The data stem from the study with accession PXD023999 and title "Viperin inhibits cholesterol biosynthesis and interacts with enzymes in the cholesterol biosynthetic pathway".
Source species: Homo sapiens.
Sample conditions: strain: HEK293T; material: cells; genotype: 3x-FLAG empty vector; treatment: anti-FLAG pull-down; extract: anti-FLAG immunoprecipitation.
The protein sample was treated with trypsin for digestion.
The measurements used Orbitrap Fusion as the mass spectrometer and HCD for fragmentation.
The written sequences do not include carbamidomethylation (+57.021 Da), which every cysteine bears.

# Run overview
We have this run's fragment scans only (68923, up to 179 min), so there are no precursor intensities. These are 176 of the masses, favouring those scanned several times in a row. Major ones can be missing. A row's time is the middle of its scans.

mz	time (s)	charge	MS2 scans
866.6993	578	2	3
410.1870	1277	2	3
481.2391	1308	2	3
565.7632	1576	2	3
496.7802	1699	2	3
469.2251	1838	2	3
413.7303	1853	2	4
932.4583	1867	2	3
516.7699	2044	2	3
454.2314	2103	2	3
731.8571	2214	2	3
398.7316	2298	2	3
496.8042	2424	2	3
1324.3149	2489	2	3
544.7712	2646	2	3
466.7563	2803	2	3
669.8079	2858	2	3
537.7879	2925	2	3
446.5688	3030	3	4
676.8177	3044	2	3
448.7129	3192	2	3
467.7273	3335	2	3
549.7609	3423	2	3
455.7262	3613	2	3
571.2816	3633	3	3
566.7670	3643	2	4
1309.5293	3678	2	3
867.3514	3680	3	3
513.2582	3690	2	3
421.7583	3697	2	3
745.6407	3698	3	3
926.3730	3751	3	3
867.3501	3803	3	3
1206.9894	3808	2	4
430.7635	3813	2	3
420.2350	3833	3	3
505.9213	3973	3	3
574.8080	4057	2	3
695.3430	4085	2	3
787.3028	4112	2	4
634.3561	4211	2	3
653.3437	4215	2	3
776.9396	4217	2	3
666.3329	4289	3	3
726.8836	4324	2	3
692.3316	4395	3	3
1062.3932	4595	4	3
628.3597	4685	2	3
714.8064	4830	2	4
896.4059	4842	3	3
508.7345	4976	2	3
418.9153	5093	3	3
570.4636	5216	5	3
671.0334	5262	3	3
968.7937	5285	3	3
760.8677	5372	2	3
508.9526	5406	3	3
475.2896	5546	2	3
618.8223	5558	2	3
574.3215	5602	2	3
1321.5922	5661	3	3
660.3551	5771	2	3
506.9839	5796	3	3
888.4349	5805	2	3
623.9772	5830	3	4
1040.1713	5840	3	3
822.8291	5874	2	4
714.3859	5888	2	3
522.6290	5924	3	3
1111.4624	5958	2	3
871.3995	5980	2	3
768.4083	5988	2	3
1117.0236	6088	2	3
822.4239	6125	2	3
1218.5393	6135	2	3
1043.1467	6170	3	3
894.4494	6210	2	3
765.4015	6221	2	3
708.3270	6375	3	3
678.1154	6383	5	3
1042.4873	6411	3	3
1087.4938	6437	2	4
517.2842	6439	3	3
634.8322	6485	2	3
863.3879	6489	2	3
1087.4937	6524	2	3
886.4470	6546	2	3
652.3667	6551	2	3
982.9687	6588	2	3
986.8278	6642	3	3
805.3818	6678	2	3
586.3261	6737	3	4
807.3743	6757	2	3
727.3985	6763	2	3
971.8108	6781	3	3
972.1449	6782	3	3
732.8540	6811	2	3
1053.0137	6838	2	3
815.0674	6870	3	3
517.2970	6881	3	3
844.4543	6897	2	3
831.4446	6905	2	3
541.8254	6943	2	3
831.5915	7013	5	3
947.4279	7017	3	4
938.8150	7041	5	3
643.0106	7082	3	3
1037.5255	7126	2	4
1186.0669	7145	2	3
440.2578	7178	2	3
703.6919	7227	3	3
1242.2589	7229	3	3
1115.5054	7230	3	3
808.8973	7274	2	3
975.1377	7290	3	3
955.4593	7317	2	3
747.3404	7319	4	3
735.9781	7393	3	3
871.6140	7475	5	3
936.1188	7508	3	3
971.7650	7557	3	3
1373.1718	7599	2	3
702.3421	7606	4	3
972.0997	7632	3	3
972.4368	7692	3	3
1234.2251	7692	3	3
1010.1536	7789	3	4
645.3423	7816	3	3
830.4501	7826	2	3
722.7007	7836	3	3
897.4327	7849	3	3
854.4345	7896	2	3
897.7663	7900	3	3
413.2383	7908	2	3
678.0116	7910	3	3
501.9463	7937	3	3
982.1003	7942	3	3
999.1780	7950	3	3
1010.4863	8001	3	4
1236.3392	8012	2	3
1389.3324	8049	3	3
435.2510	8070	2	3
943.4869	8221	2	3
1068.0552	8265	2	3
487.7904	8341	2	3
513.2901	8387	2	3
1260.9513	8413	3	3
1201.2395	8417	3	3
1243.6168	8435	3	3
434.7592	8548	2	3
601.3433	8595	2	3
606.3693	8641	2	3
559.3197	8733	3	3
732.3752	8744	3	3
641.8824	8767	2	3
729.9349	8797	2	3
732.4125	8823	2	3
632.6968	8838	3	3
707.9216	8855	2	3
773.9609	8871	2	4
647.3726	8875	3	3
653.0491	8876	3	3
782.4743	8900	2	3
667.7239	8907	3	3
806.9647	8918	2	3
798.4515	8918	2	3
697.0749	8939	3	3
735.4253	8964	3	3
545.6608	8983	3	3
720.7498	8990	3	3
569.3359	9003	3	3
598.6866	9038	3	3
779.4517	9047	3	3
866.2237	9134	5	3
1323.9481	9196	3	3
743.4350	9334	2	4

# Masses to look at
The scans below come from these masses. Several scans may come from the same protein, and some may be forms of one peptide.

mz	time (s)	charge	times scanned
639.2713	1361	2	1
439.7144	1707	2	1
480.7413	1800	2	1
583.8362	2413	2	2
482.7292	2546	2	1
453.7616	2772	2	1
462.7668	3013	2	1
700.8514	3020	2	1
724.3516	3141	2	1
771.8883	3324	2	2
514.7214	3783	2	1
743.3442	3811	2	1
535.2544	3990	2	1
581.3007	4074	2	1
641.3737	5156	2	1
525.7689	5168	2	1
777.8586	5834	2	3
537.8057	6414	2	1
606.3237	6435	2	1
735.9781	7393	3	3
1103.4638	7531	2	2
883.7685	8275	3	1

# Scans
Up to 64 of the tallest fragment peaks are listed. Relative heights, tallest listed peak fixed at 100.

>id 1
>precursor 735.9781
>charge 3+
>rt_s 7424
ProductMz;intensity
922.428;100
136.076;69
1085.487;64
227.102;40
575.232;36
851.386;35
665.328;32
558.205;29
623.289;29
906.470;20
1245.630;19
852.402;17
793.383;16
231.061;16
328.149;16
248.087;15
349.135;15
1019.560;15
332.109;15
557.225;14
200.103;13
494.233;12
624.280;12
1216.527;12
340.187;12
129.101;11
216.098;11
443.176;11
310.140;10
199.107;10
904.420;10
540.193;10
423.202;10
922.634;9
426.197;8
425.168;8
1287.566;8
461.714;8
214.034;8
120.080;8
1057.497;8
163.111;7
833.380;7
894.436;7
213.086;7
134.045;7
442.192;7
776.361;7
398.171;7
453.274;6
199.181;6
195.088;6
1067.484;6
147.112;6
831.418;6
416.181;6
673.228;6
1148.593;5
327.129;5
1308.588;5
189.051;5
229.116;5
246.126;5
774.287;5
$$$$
Peptide call: GHLDAELDAYMAQTDPETND, very high
Source protein: Chromatin target of PRMT1 protein (CHTOP, Q9Y3Y2)
Annotation: 922.43 (b9), 136.08 (imm Y), 1085.49 (b10), 227.10 (int PE), 575.23 (y5), 851.39 (b8), 558.21 (y5-NH3), 231.06 (y2-NH3), 328.15 (int PET), 248.09 (y2), 349.14 (y3), 332.11 (y3-NH3), 557.23 (y5-H2O), 200.10 (int AQ), 494.23 (b5), 1216.53 (b11), 216.10 (int TN), 443.18 (int TDPE), 310.14 (int PET-H2O), 199.11 (int PE-CO), 904.42 (b9-H2O), 423.20 (b4), 426.20 (b8^2+), 1287.57 (b12), 461.71 (b9^2+), 1057.50 (a10), 833.38 (b8-H2O), 213.09 (int DP), 134.05 (y1), 442.19 (int QTDP), 195.09 (b2), 1067.48 (b10-H2O), 673.23 (y6-NH3), 229.12 (int LD), 774.29 (y7-NH3)

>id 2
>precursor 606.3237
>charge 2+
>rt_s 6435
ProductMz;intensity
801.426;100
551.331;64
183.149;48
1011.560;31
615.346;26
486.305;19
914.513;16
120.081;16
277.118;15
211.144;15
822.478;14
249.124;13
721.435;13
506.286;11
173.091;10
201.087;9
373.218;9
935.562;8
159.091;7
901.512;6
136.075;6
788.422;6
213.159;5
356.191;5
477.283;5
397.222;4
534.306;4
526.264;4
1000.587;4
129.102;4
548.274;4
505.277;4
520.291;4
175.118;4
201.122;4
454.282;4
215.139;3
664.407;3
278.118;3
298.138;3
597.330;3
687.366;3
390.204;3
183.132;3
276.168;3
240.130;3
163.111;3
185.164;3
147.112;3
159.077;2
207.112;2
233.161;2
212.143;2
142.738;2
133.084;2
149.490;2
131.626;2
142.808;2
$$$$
Peptide call: AEPIWELPTR, very high
Source protein: FH1/FH2 domain-containing protein 1 (FHOD1, Q9Y613)
Annotation: 801.43 (y6), 183.15 (int PI-CO), 1011.56 (y8), 615.35 (y5), 486.31 (y4), 914.51 (y7), 211.14 (int PI), 506.29 (y8^2+), 173.09 (a2), 201.09 (b2), 373.22 (y3), 159.09 (imm W), 356.19 (y3-NH3), 397.22 (int PIW), 526.26 (int EPIW), 175.12 (y1), 298.14 (b3), 597.33 (precursor-H2O^2+), 276.17 (y2)

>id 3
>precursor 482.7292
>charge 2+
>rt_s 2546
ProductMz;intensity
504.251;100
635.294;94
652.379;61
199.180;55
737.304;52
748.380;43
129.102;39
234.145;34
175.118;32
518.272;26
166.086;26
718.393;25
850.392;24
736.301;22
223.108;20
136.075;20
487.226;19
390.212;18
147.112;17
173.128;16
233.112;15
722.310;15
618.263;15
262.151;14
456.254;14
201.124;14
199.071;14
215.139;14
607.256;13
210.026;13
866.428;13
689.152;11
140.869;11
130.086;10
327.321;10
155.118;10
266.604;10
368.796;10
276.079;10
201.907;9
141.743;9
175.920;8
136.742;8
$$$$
Peptide call: ESLMNQSR, very high
Source protein: COMM domain-containing protein 1 (COMMD1, Q8N668)
Annotation: 504.25 (y4), 635.29 (y5), 748.38 (y6), 175.12 (y1), 487.23 (y4-NH3), 390.21 (y3), 618.26 (y5-NH3), 262.15 (y2), 199.07 (b2-H2O)

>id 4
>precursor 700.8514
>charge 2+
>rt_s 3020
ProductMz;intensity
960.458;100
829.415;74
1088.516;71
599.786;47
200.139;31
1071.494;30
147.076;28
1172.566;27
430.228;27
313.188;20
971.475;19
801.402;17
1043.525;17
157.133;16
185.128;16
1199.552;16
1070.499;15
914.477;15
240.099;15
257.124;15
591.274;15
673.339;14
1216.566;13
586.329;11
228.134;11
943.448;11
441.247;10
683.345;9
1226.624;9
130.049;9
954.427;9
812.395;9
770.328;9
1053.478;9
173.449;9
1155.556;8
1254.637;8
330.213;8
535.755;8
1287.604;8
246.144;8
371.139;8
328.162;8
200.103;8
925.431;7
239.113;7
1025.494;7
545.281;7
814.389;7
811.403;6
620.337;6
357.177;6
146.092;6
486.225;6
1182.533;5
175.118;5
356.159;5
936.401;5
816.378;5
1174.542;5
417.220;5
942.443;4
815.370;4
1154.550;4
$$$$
Peptide call: LAQQMENRPSVQ, very high
Source protein: Chromatin target of PRMT1 protein (CHTOP, Q9Y3Y2)
Annotation: 960.46 (y8), 829.42 (y7), 1088.52 (y9), 599.79 (y10-H2O^2+), 1071.49 (y9-NH3), 147.08 (y1), 430.23 (y4), 313.19 (b3), 971.48 (b8), 157.13 (a2), 185.13 (b2), 1199.55 (y10-NH3), 1070.50 (y9-H2O), 257.12 (int QQ), 1216.57 (y10), 586.33 (y5), 228.13 (y2-H2O), 441.25 (b4), 683.35 (y6-NH3), 1226.62 (a11), 130.05 (y1-NH3), 812.40 (y7-NH3), 1155.56 (b10), 1254.64 (b11), 535.76 (y9-H2O^2+), 1287.60 (y11), 246.14 (y2), 328.16 (int AQQ), 200.10 (int AQ), 811.40 (y7-H2O), 942.44 (y8-H2O), 815.37 (b7)

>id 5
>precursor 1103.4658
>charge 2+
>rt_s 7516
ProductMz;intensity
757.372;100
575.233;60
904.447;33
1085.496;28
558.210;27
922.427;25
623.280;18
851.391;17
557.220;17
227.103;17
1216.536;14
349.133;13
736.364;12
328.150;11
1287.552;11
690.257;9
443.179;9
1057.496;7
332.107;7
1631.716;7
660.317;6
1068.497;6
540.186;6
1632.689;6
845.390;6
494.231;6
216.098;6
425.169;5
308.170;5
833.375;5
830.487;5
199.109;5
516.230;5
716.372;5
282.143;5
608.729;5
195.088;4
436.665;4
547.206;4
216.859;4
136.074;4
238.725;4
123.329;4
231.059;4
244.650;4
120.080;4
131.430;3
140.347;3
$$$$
Same neutral mass as scan 1, at another charge, but 2 min later. Recurring here: scan 1's b5, b8, b9, b10, b11, b12, y3 and y5.
Peptide call: GHLDAELDAYMAQTDPETND, very high
Source protein: Chromatin target of PRMT1 protein (CHTOP, Q9Y3Y2)
Annotation: 575.23 (y5), 1085.50 (b10), 558.21 (y5-NH3), 922.43 (b9), 623.28 (b6), 851.39 (b8), 557.22 (y5-H2O), 227.10 (int PE), 1216.54 (b11), 349.13 (y3), 736.36 (b7), 328.15 (int PET), 1287.55 (b12), 690.26 (y6), 443.18 (int TDPE), 1057.50 (a10), 332.11 (y3-NH3), 1631.72 (b15), 494.23 (b5), 216.10 (int TN), 308.17 (b3), 833.38 (b8-H2O), 199.11 (int PE-CO), 195.09 (b2), 136.07 (imm Y), 231.06 (y2-NH3)

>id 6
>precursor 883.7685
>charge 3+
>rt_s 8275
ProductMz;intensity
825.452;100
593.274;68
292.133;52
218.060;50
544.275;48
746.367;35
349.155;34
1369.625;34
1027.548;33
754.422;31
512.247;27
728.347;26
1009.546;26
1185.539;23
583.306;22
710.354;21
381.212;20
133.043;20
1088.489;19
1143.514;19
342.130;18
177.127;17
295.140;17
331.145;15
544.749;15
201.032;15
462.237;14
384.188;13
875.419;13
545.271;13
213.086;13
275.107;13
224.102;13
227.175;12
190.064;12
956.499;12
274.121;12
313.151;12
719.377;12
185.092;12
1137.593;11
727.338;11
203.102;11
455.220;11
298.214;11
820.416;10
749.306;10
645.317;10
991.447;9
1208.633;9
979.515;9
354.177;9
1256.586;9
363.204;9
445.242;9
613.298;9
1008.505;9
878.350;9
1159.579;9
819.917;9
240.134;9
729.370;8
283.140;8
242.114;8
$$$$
Peptide call: TTPPSVYPLAPGSAAQTNSM[+15.9949]VTLGCL, high; or TTPPSVYPLAP[+15.9949]GSAAQTNSMVTLGCL, very low
Localization is not certain.
Annotation, assuming the first: 292.13 (y2), 544.28 (int PPSVY), 746.37 (b7), 349.16 (y3), 1027.55 (b10), 512.25 (int PGSAAQ), 728.35 (b7-H2O), 1009.55 (b10-H2O), 583.31 (b6), 381.21 (int PPSV), 133.04 (imm C(cam)), 331.15 (y3-H2O), 462.24 (y4), 384.19 (int PGSAA), 545.27 (y5-H2O), 224.10 (int PGS-H2O), 956.50 (b9), 274.12 (y2-H2O), 313.15 (int APGS), 185.09 (b2-H2O), 203.10 (b2), 445.24 (int YPLA), 242.11 (int PGS)

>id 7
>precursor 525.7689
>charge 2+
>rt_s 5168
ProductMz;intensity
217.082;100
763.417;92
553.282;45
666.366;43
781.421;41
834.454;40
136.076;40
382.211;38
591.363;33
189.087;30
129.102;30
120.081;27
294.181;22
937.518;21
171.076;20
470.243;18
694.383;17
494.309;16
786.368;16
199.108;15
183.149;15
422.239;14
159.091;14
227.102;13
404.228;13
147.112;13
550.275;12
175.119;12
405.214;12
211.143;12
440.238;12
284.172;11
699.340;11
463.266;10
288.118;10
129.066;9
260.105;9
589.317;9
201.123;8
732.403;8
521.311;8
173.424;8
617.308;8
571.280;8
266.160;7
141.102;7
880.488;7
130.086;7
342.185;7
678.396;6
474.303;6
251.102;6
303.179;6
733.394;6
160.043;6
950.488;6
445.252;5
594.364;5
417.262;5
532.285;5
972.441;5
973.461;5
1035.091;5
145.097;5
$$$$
Peptide call: TDAPLMQFK, very high
Source protein: tRNA (guanine(27)-N(2))-dimethyltransferase (TRMT1L, Q7Z2T5)
Annotation: 217.08 (b2), 763.42 (y6), 553.28 (y4), 666.37 (y5), 834.45 (y7), 382.21 (y6^2+), 189.09 (a2), 129.10 (y1-H2O), 120.08 (imm F), 294.18 (y2), 470.24 (int PLMQ), 422.24 (y3), 404.23 (y3-H2O), 147.11 (y1), 405.21 (y3-NH3), 288.12 (b3), 260.11 (int MQ), 617.31 (int PLMQF), 130.09 (y1-NH3), 342.19 (int PLM)
Probable co-eluting peptide: IPEFNWSQMHQR, charge 3, m/z 524.92; its peaks: 175.12 (y1), 211.14 (b2), 303.18 (y2), 440.24 (y3), 571.28 (y4), 699.34 (y5), 786.37 (y6), 972.44 (y7)

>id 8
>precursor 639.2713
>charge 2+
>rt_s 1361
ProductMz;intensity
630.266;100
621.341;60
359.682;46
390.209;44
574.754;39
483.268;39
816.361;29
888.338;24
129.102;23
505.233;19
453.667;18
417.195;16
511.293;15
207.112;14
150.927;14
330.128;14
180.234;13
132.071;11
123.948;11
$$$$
Peptide call: EGEEDGRDQSR, very high
Source protein: Metastasis-associated protein MTA1 (MTA1, Q13330)
Annotation: 630.27 (precursor-H2O^2+), 359.68 (y6^2+), 390.21 (y3), 574.75 (y10^2+), 816.36 (y7-NH3), 888.34 (b8), 505.23 (y4), 417.20 (y7^2+)

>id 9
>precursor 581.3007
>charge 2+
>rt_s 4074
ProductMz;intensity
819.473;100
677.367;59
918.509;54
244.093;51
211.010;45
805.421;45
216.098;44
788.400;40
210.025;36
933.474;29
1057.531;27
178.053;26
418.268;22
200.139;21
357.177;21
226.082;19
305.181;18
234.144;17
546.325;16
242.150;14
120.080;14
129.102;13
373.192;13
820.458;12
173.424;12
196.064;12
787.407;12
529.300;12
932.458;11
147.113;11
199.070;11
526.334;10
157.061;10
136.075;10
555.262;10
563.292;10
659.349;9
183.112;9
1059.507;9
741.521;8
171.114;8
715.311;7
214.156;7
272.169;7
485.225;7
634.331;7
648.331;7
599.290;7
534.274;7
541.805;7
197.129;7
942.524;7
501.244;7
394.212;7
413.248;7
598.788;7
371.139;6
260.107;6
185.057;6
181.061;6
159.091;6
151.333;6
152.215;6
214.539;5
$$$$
Peptide call: NELQMQLASK, very high
Source protein: Rho-associated protein kinase 1 (ROCK1, Q13464)
Annotation: 677.37 (y6), 918.51 (y8), 244.09 (b2), 805.42 (y7), 216.10 (a2), 788.40 (y7-NH3), 418.27 (y4), 357.18 (b3), 226.08 (b2-H2O), 305.18 (y3), 234.14 (y2), 546.33 (y5), 242.15 (int LQ), 129.10 (y1-H2O), 373.19 (int LQM), 787.41 (y7-H2O), 529.30 (y5-NH3), 147.11 (y1), 659.35 (y6-H2O), 214.16 (int LQ-CO), 394.21 (y7-H2O^2+), 260.11 (int QM)

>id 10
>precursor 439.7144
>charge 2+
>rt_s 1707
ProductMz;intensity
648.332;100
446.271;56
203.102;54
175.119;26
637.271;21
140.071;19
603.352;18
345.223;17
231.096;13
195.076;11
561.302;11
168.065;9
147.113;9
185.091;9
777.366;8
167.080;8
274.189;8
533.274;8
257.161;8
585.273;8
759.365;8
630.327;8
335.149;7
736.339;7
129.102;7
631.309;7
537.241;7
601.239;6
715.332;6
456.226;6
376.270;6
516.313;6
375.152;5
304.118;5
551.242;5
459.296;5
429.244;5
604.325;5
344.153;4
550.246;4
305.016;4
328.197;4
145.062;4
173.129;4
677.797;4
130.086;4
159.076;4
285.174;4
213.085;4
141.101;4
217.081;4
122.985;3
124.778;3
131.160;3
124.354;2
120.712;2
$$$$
Peptide call: TESDTAVR, very high
Source protein: Rho-associated protein kinase 1 (ROCK1, Q13464)
Annotation: 648.33 (y6), 446.27 (y4), 203.10 (a2), 175.12 (y1), 345.22 (y3), 231.10 (b2), 561.30 (y5), 777.37 (y7), 274.19 (y2), 257.16 (y2-NH3), 759.37 (y7-H2O), 630.33 (y6-H2O), 631.31 (y6-NH3), 375.15 (int SDTA), 429.24 (y4-NH3), 328.20 (y3-NH3), 213.09 (b2-H2O), 217.08 (int ES)

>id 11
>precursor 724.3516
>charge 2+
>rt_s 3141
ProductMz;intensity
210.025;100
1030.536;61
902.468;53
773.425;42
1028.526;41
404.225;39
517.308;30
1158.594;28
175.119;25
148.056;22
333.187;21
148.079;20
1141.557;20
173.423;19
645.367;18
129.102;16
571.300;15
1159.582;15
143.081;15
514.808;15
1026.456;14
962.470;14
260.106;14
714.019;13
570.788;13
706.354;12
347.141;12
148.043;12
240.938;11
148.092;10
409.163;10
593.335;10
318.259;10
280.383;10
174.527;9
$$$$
Peptide call: ASMQQQ[+0.9840]QQLASAR, very high
Source protein: Chromatin target of PRMT1 protein (CHTOP, Q9Y3Y2)
Annotation: 1030.54 (y9), 902.47 (y8), 773.43 (y7), 404.23 (y4), 517.31 (y5), 1158.59 (y10), 175.12 (y1), 333.19 (y3), 1141.56 (y10-NH3), 645.37 (y6), 260.11 (int MQ), 570.79 (y10-H2O^2+)

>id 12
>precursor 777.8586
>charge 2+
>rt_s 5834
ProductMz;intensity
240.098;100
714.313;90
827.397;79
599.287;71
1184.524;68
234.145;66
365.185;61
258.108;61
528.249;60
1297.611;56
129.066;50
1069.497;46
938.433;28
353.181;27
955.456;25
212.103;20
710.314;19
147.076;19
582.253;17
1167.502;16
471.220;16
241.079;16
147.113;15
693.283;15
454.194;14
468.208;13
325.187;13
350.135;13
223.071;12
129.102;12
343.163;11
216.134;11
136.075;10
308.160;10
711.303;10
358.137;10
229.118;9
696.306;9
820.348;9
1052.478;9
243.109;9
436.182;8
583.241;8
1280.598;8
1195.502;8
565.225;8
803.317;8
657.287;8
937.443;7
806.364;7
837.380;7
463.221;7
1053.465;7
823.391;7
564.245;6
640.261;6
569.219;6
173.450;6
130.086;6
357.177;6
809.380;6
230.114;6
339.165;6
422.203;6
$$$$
Peptide call: EQLDNQLDAYMSK, very high
Source protein: Chromatin target of PRMT1 protein (CHTOP, Q9Y3Y2)
Annotation: 240.10 (b2-H2O), 714.31 (y6), 827.40 (y7), 599.29 (y5), 1184.52 (y10), 234.15 (y2), 365.19 (y3), 258.11 (b2), 528.25 (y4), 1297.61 (y11), 1069.50 (y9), 353.18 (b3-H2O), 955.46 (y8), 710.31 (b6-H2O), 582.25 (b5-H2O), 1167.50 (y10-NH3), 471.22 (int QLDN), 241.08 (b2-NH3), 147.11 (y1), 468.21 (b4-H2O), 350.14 (int DAY), 129.10 (y1-H2O), 343.16 (int LDN), 216.13 (y2-H2O), 136.08 (imm Y), 358.14 (int DNQ), 229.12 (int LD), 696.31 (y6-H2O), 1052.48 (y9-NH3), 243.11 (int NQ), 583.24 (b5-NH3), 937.44 (y8-H2O), 463.22 (int LDAY), 823.39 (b7-H2O), 130.09 (y1-NH3), 357.18 (int QLD), 809.38 (y7-H2O), 230.11 (a2)

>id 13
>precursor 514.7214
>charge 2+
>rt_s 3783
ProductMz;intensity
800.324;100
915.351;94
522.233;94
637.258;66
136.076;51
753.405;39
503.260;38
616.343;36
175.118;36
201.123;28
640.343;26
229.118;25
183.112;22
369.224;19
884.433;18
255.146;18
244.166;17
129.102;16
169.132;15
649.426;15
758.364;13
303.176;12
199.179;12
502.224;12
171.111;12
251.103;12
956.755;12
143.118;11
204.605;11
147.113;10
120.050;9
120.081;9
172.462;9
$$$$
Peptide call: LDYDSMER, very high
Source protein: FH1/FH2 domain-containing protein 1 (FHOD1, Q9Y613)
Annotation: 800.32 (y6), 915.35 (y7), 522.23 (y4), 637.26 (y5), 136.08 (imm Y), 175.12 (y1), 201.12 (a2), 229.12 (b2)

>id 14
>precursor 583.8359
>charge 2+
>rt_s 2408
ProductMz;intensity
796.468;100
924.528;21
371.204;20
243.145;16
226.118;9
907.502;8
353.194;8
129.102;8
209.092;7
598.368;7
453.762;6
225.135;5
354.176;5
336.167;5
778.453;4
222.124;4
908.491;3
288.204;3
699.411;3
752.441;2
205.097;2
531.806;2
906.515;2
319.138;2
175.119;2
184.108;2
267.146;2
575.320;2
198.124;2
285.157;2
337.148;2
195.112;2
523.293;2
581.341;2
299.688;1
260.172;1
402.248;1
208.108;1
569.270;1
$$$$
Peptide call: NKQPTPVNIR, very high
Source protein: Chromatin target of PRMT1 protein (CHTOP, Q9Y3Y2)
Annotation: 796.47 (y7), 924.53 (y8), 371.20 (b3), 243.15 (b2), 226.12 (b2-NH3), 907.50 (y8-NH3), 353.19 (b3-H2O), 598.37 (y5), 453.76 (y8-H2O^2+), 225.14 (b2-H2O), 354.18 (b3-NH3), 778.45 (y7-H2O), 288.20 (y2), 699.41 (y6), 906.52 (y8-H2O), 175.12 (y1), 575.32 (precursor-NH3^2+), 285.16 (b5^2+), 581.34 (y5-NH3), 299.69 (y5^2+), 402.25 (y3)

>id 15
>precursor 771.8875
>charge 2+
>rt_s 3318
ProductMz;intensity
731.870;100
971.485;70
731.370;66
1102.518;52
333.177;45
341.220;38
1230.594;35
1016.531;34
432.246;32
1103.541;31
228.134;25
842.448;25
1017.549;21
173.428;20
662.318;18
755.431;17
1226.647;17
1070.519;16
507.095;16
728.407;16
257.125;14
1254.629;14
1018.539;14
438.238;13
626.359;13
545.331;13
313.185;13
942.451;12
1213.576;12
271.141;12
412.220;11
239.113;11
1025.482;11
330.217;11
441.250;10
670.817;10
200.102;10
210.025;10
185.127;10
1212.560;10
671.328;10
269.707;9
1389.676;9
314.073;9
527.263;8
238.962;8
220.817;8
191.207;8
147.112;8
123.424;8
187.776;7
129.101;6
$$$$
Against scan 4, the neutral mass is about 142.07 Da heavier. The peaks in common include that scan's b2, b3, b4, b8 and b11. Shifted by that mass: scan 4's y5 to 728.41 (y7 here), y8 to 1102.52 (y10 here), y9 to 1230.59 (y11 here).
Peptide call: LAQQMENRPSVQAA, very high
Source protein: Chromatin target of PRMT1 protein (CHTOP, Q9Y3Y2)
Annotation: 971.49 (b8), 1102.52 (y10), 1230.59 (y11), 842.45 (y8), 728.41 (y7), 1254.63 (b11), 313.19 (b3), 1213.58 (y11-NH3), 271.14 (y3-H2O), 412.22 (int PSVQ), 441.25 (b4), 670.82 (y12-H2O^2+), 185.13 (b2), 1212.56 (y11-H2O)

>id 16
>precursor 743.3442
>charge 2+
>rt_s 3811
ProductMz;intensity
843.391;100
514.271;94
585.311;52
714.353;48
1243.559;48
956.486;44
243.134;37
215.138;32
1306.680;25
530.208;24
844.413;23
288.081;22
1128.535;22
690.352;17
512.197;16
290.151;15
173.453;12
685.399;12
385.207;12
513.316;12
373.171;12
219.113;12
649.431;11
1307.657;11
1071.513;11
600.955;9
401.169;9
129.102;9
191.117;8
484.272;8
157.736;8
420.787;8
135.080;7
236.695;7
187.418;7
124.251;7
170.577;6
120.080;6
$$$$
Peptide call: LEDGDIEEAPGAGGR, very high
Source protein: FH1/FH2 domain-containing protein 1 (FHOD1, Q9Y613)
Annotation: 843.39 (y9), 514.27 (y6), 585.31 (y7), 714.35 (y8), 1243.56 (y13), 956.49 (y10), 243.13 (b2), 215.14 (a2), 530.21 (b5), 288.08 (int DGD), 1128.54 (y12), 512.20 (b5-H2O), 1071.51 (y11), 401.17 (int DGDI)

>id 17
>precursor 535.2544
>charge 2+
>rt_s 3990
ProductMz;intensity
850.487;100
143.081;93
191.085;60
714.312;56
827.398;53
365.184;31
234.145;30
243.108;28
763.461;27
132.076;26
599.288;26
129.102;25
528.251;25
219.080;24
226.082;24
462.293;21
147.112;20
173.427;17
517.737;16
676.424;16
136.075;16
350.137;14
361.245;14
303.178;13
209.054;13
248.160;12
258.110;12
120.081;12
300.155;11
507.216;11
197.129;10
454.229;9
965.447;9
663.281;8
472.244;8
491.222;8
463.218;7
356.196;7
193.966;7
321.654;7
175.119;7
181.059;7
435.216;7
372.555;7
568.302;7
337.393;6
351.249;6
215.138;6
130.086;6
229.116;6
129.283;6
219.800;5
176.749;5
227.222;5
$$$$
Compared with scan 12, the neutral mass is about 485.21 Da lighter. Recurring here: scan 12's y1, y2, y3, y4, y5, y6 and y7.
Peptide call: NQLDAYMSK, very high
Source protein: Chromatin target of PRMT1 protein (CHTOP, Q9Y3Y2)
Annotation: 714.31 (y6), 827.40 (y7), 365.18 (y3), 234.15 (y2), 243.11 (b2), 599.29 (y5), 129.10 (y1-H2O), 528.25 (y4), 226.08 (b2-NH3), 147.11 (y1), 136.08 (imm Y), 350.14 (int DAY), 300.16 (int LDA), 463.22 (int LDAY), 356.20 (b3), 130.09 (y1-NH3)

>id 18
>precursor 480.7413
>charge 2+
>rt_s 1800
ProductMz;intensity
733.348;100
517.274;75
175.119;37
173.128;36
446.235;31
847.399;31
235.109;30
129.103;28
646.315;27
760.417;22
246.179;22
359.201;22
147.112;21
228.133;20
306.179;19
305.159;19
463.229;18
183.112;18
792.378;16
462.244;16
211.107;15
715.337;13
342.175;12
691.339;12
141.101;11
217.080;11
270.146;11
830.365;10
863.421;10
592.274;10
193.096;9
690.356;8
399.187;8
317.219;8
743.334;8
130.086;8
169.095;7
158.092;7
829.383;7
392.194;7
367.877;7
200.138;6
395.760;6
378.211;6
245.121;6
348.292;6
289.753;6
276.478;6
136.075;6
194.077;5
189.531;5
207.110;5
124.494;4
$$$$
Peptide call: LNSEASPSR, very high
Source protein: Chromatin assembly factor 1 subunit A (CHAF1A, Q13111)
Annotation: 733.35 (y7), 517.27 (y5), 175.12 (y1), 446.24 (y4), 847.40 (y8), 646.32 (y6), 359.20 (y3), 228.13 (b2), 211.11 (b2-NH3), 715.34 (y7-H2O), 342.18 (y3-NH3), 217.08 (int SE), 830.37 (y8-NH3), 158.09 (y1-NH3), 829.38 (y8-H2O), 200.14 (a2), 245.12 (y2-NH3)

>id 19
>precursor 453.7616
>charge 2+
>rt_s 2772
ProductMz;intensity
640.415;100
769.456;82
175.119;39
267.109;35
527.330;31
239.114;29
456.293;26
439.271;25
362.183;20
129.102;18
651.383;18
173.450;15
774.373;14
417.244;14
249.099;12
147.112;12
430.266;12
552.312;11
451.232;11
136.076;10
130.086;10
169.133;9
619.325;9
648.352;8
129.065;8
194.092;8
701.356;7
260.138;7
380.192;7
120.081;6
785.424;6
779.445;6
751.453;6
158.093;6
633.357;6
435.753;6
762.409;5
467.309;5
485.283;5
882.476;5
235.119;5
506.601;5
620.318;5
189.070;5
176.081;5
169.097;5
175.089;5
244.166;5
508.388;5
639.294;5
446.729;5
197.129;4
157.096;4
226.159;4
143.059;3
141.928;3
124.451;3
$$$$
Peptide call: HELAPALR, very high
Source protein: FH1/FH2 domain-containing protein 1 (FHOD1, Q9Y613)
Annotation: 640.42 (y6), 769.46 (y7), 175.12 (y1), 267.11 (b2), 527.33 (y5), 239.11 (a2), 456.29 (y4), 439.27 (y4-NH3), 362.18 (b3-H2O), 249.10 (b2-H2O), 451.23 (b4), 619.33 (b6), 380.19 (b3), 751.45 (y7-H2O), 158.09 (y1-NH3), 169.10 (int AP)

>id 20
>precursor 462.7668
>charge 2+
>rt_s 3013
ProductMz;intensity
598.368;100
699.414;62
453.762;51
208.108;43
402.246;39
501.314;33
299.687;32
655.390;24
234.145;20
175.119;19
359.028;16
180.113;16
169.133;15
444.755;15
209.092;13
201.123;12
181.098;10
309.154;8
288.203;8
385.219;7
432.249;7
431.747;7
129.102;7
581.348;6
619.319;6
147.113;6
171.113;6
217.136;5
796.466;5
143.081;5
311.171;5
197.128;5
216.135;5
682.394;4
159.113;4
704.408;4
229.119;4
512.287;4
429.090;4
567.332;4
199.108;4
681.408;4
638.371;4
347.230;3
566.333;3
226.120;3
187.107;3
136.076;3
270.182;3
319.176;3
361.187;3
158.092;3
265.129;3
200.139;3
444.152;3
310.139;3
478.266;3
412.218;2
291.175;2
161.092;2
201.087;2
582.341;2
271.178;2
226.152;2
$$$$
Against scan 14, this peptide measures about 242.14 Da lighter. The peaks in common include that scan's y1, y2, y3, y5, y5^2+, y6 and y7.
Peptide call: QPTPVNIR, very high
Source protein: Chromatin target of PRMT1 protein (CHTOP, Q9Y3Y2)
Annotation: 598.37 (y5), 699.41 (y6), 453.76 (precursor-H2O^2+), 208.11 (b2-H2O), 402.25 (y3), 501.31 (y4), 299.69 (y5^2+), 175.12 (y1), 169.13 (int PV-CO), 209.09 (b2-NH3), 181.10 (int PT-H2O), 309.15 (b3-H2O), 288.20 (y2), 385.22 (y3-NH3), 619.32 (b6-H2O), 171.11 (int PT-CO), 796.47 (y7), 311.17 (int PVN), 197.13 (int PV), 682.39 (y6-NH3), 199.11 (int PT), 681.41 (y6-H2O), 226.12 (b2), 158.09 (y1-NH3), 310.14 (b3-NH3), 412.22 (int TPVN), 291.18 (y5-NH3^2+), 271.18 (y2-NH3)

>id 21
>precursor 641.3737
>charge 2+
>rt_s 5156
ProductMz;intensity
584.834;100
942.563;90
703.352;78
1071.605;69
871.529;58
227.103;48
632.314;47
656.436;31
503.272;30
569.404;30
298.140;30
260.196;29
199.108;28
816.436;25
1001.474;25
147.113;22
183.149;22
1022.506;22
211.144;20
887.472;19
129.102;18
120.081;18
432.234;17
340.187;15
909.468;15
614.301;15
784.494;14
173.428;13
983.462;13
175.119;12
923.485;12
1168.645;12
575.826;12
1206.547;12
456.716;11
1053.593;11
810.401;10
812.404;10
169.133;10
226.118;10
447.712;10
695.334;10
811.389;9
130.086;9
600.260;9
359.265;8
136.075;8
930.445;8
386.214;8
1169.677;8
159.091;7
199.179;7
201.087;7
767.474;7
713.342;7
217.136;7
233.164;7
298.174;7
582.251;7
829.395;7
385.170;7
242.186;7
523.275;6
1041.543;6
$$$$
Peptide call: LPEASQSPLVLK, very high
Source protein: Metastasis-associated protein MTA1 (MTA1, Q13330)
Annotation: 584.83 (y11^2+), 942.56 (y9), 1071.61 (y10), 871.53 (y8), 227.10 (int PE), 656.44 (y6), 569.40 (y5), 298.14 (int PEA), 260.20 (y2), 199.11 (int PE-CO), 147.11 (y1), 183.15 (a2), 211.14 (b2), 129.10 (y1-H2O), 340.19 (b3), 784.49 (y7), 923.49 (b9), 575.83 (y11-H2O^2+), 1053.59 (y10-H2O), 810.40 (b8), 695.33 (b7-H2O), 130.09 (y1-NH3), 600.26 (int PEASQS), 359.27 (y3), 201.09 (int EA), 767.47 (y7-NH3), 713.34 (b7), 298.17 (int SPL), 385.17 (int PEAS), 242.19 (y2-H2O)

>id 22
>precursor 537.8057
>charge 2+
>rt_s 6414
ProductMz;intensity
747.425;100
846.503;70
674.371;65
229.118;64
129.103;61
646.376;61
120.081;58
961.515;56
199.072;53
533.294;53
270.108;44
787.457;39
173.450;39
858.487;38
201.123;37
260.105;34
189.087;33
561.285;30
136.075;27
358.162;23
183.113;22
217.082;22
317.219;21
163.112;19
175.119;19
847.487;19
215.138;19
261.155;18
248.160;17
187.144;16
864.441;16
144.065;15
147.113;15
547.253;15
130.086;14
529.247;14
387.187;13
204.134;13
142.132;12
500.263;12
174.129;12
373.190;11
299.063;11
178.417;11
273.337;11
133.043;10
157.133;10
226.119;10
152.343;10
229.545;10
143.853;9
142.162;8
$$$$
Peptide call: LDVTLGDLTK, very high
Source protein: Phosphatidylinositol 3,4,5-trisphosphate 5-phosphatase 2 (INPPL1, O15357)
Annotation: 747.43 (y7), 846.50 (y8), 229.12 (b2), 129.10 (y1-H2O), 646.38 (y6), 961.52 (y9), 533.29 (y5), 201.12 (a2), 248.16 (y2), 147.11 (y1), 130.09 (y1-NH3), 387.19 (int TLGD)

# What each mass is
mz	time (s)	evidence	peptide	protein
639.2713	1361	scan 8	EGEEDGRDQSR	MTA1
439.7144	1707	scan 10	TESDTAVR	ROCK1
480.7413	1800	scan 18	LNSEASPSR	CHAF1A
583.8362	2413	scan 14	NKQPTPVNIR	CHTOP
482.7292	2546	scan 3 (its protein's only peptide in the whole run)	ESLMNQSR	COMMD1 (rests on one peptide)
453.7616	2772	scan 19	HELAPALR	FHOD1
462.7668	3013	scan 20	QPTPVNIR	CHTOP
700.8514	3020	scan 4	LAQQMENRPSVQ	CHTOP
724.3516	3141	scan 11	ASMQQQ[+0.9840]QQLASAR	CHTOP
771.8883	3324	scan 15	LAQQMENRPSVQAA	CHTOP
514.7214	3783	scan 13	LDYDSMER	FHOD1
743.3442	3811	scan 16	LEDGDIEEAPGAGGR	FHOD1
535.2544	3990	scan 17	NQLDAYMSK	CHTOP
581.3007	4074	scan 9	NELQMQLASK	ROCK1
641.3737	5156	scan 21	LPEASQSPLVLK	MTA1
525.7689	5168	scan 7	TDAPLMQFK	TRMT1L
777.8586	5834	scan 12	EQLDNQLDAYMSK	CHTOP
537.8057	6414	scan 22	LDVTLGDLTK	INPPL1
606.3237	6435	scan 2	AEPIWELPTR	FHOD1
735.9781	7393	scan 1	GHLDAELDAYMAQTDPETND	CHTOP
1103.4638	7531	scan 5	GHLDAELDAYMAQTDPETND	CHTOP
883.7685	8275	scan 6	TTPPSVYPLAPGSAAQTNSM[+15.9949]VTLGCL (site uncertain)	-

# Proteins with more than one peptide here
- Scans 1, 4, 5, 11, 12, 14, 15, 17 and 20: 8 peptides of Chromatin target of PRMT1 protein (CHTOP, Q9Y3Y2). These scans cover residues 29-51, 55-68, 214-226 and 229-248 of its 248 residues.
- Scans 2, 13, 16 and 19: 4 peptides of FH1/FH2 domain-containing protein 1 (FHOD1, Q9Y613). These scans cover residues 336-350, 526-535, 788-795 and 919-926 of its 1164 residues.
- Scans 8 and 21: 2 peptides of Metastasis-associated protein MTA1 (MTA1, Q13330). These scans cover residues 183-193 and 516-527 of its 715 residues.
- Scans 9 and 10: 2 peptides of Rho-associated protein kinase 1 (ROCK1, Q13464). These scans cover residues 556-563 and 1074-1083 of its 1354 residues.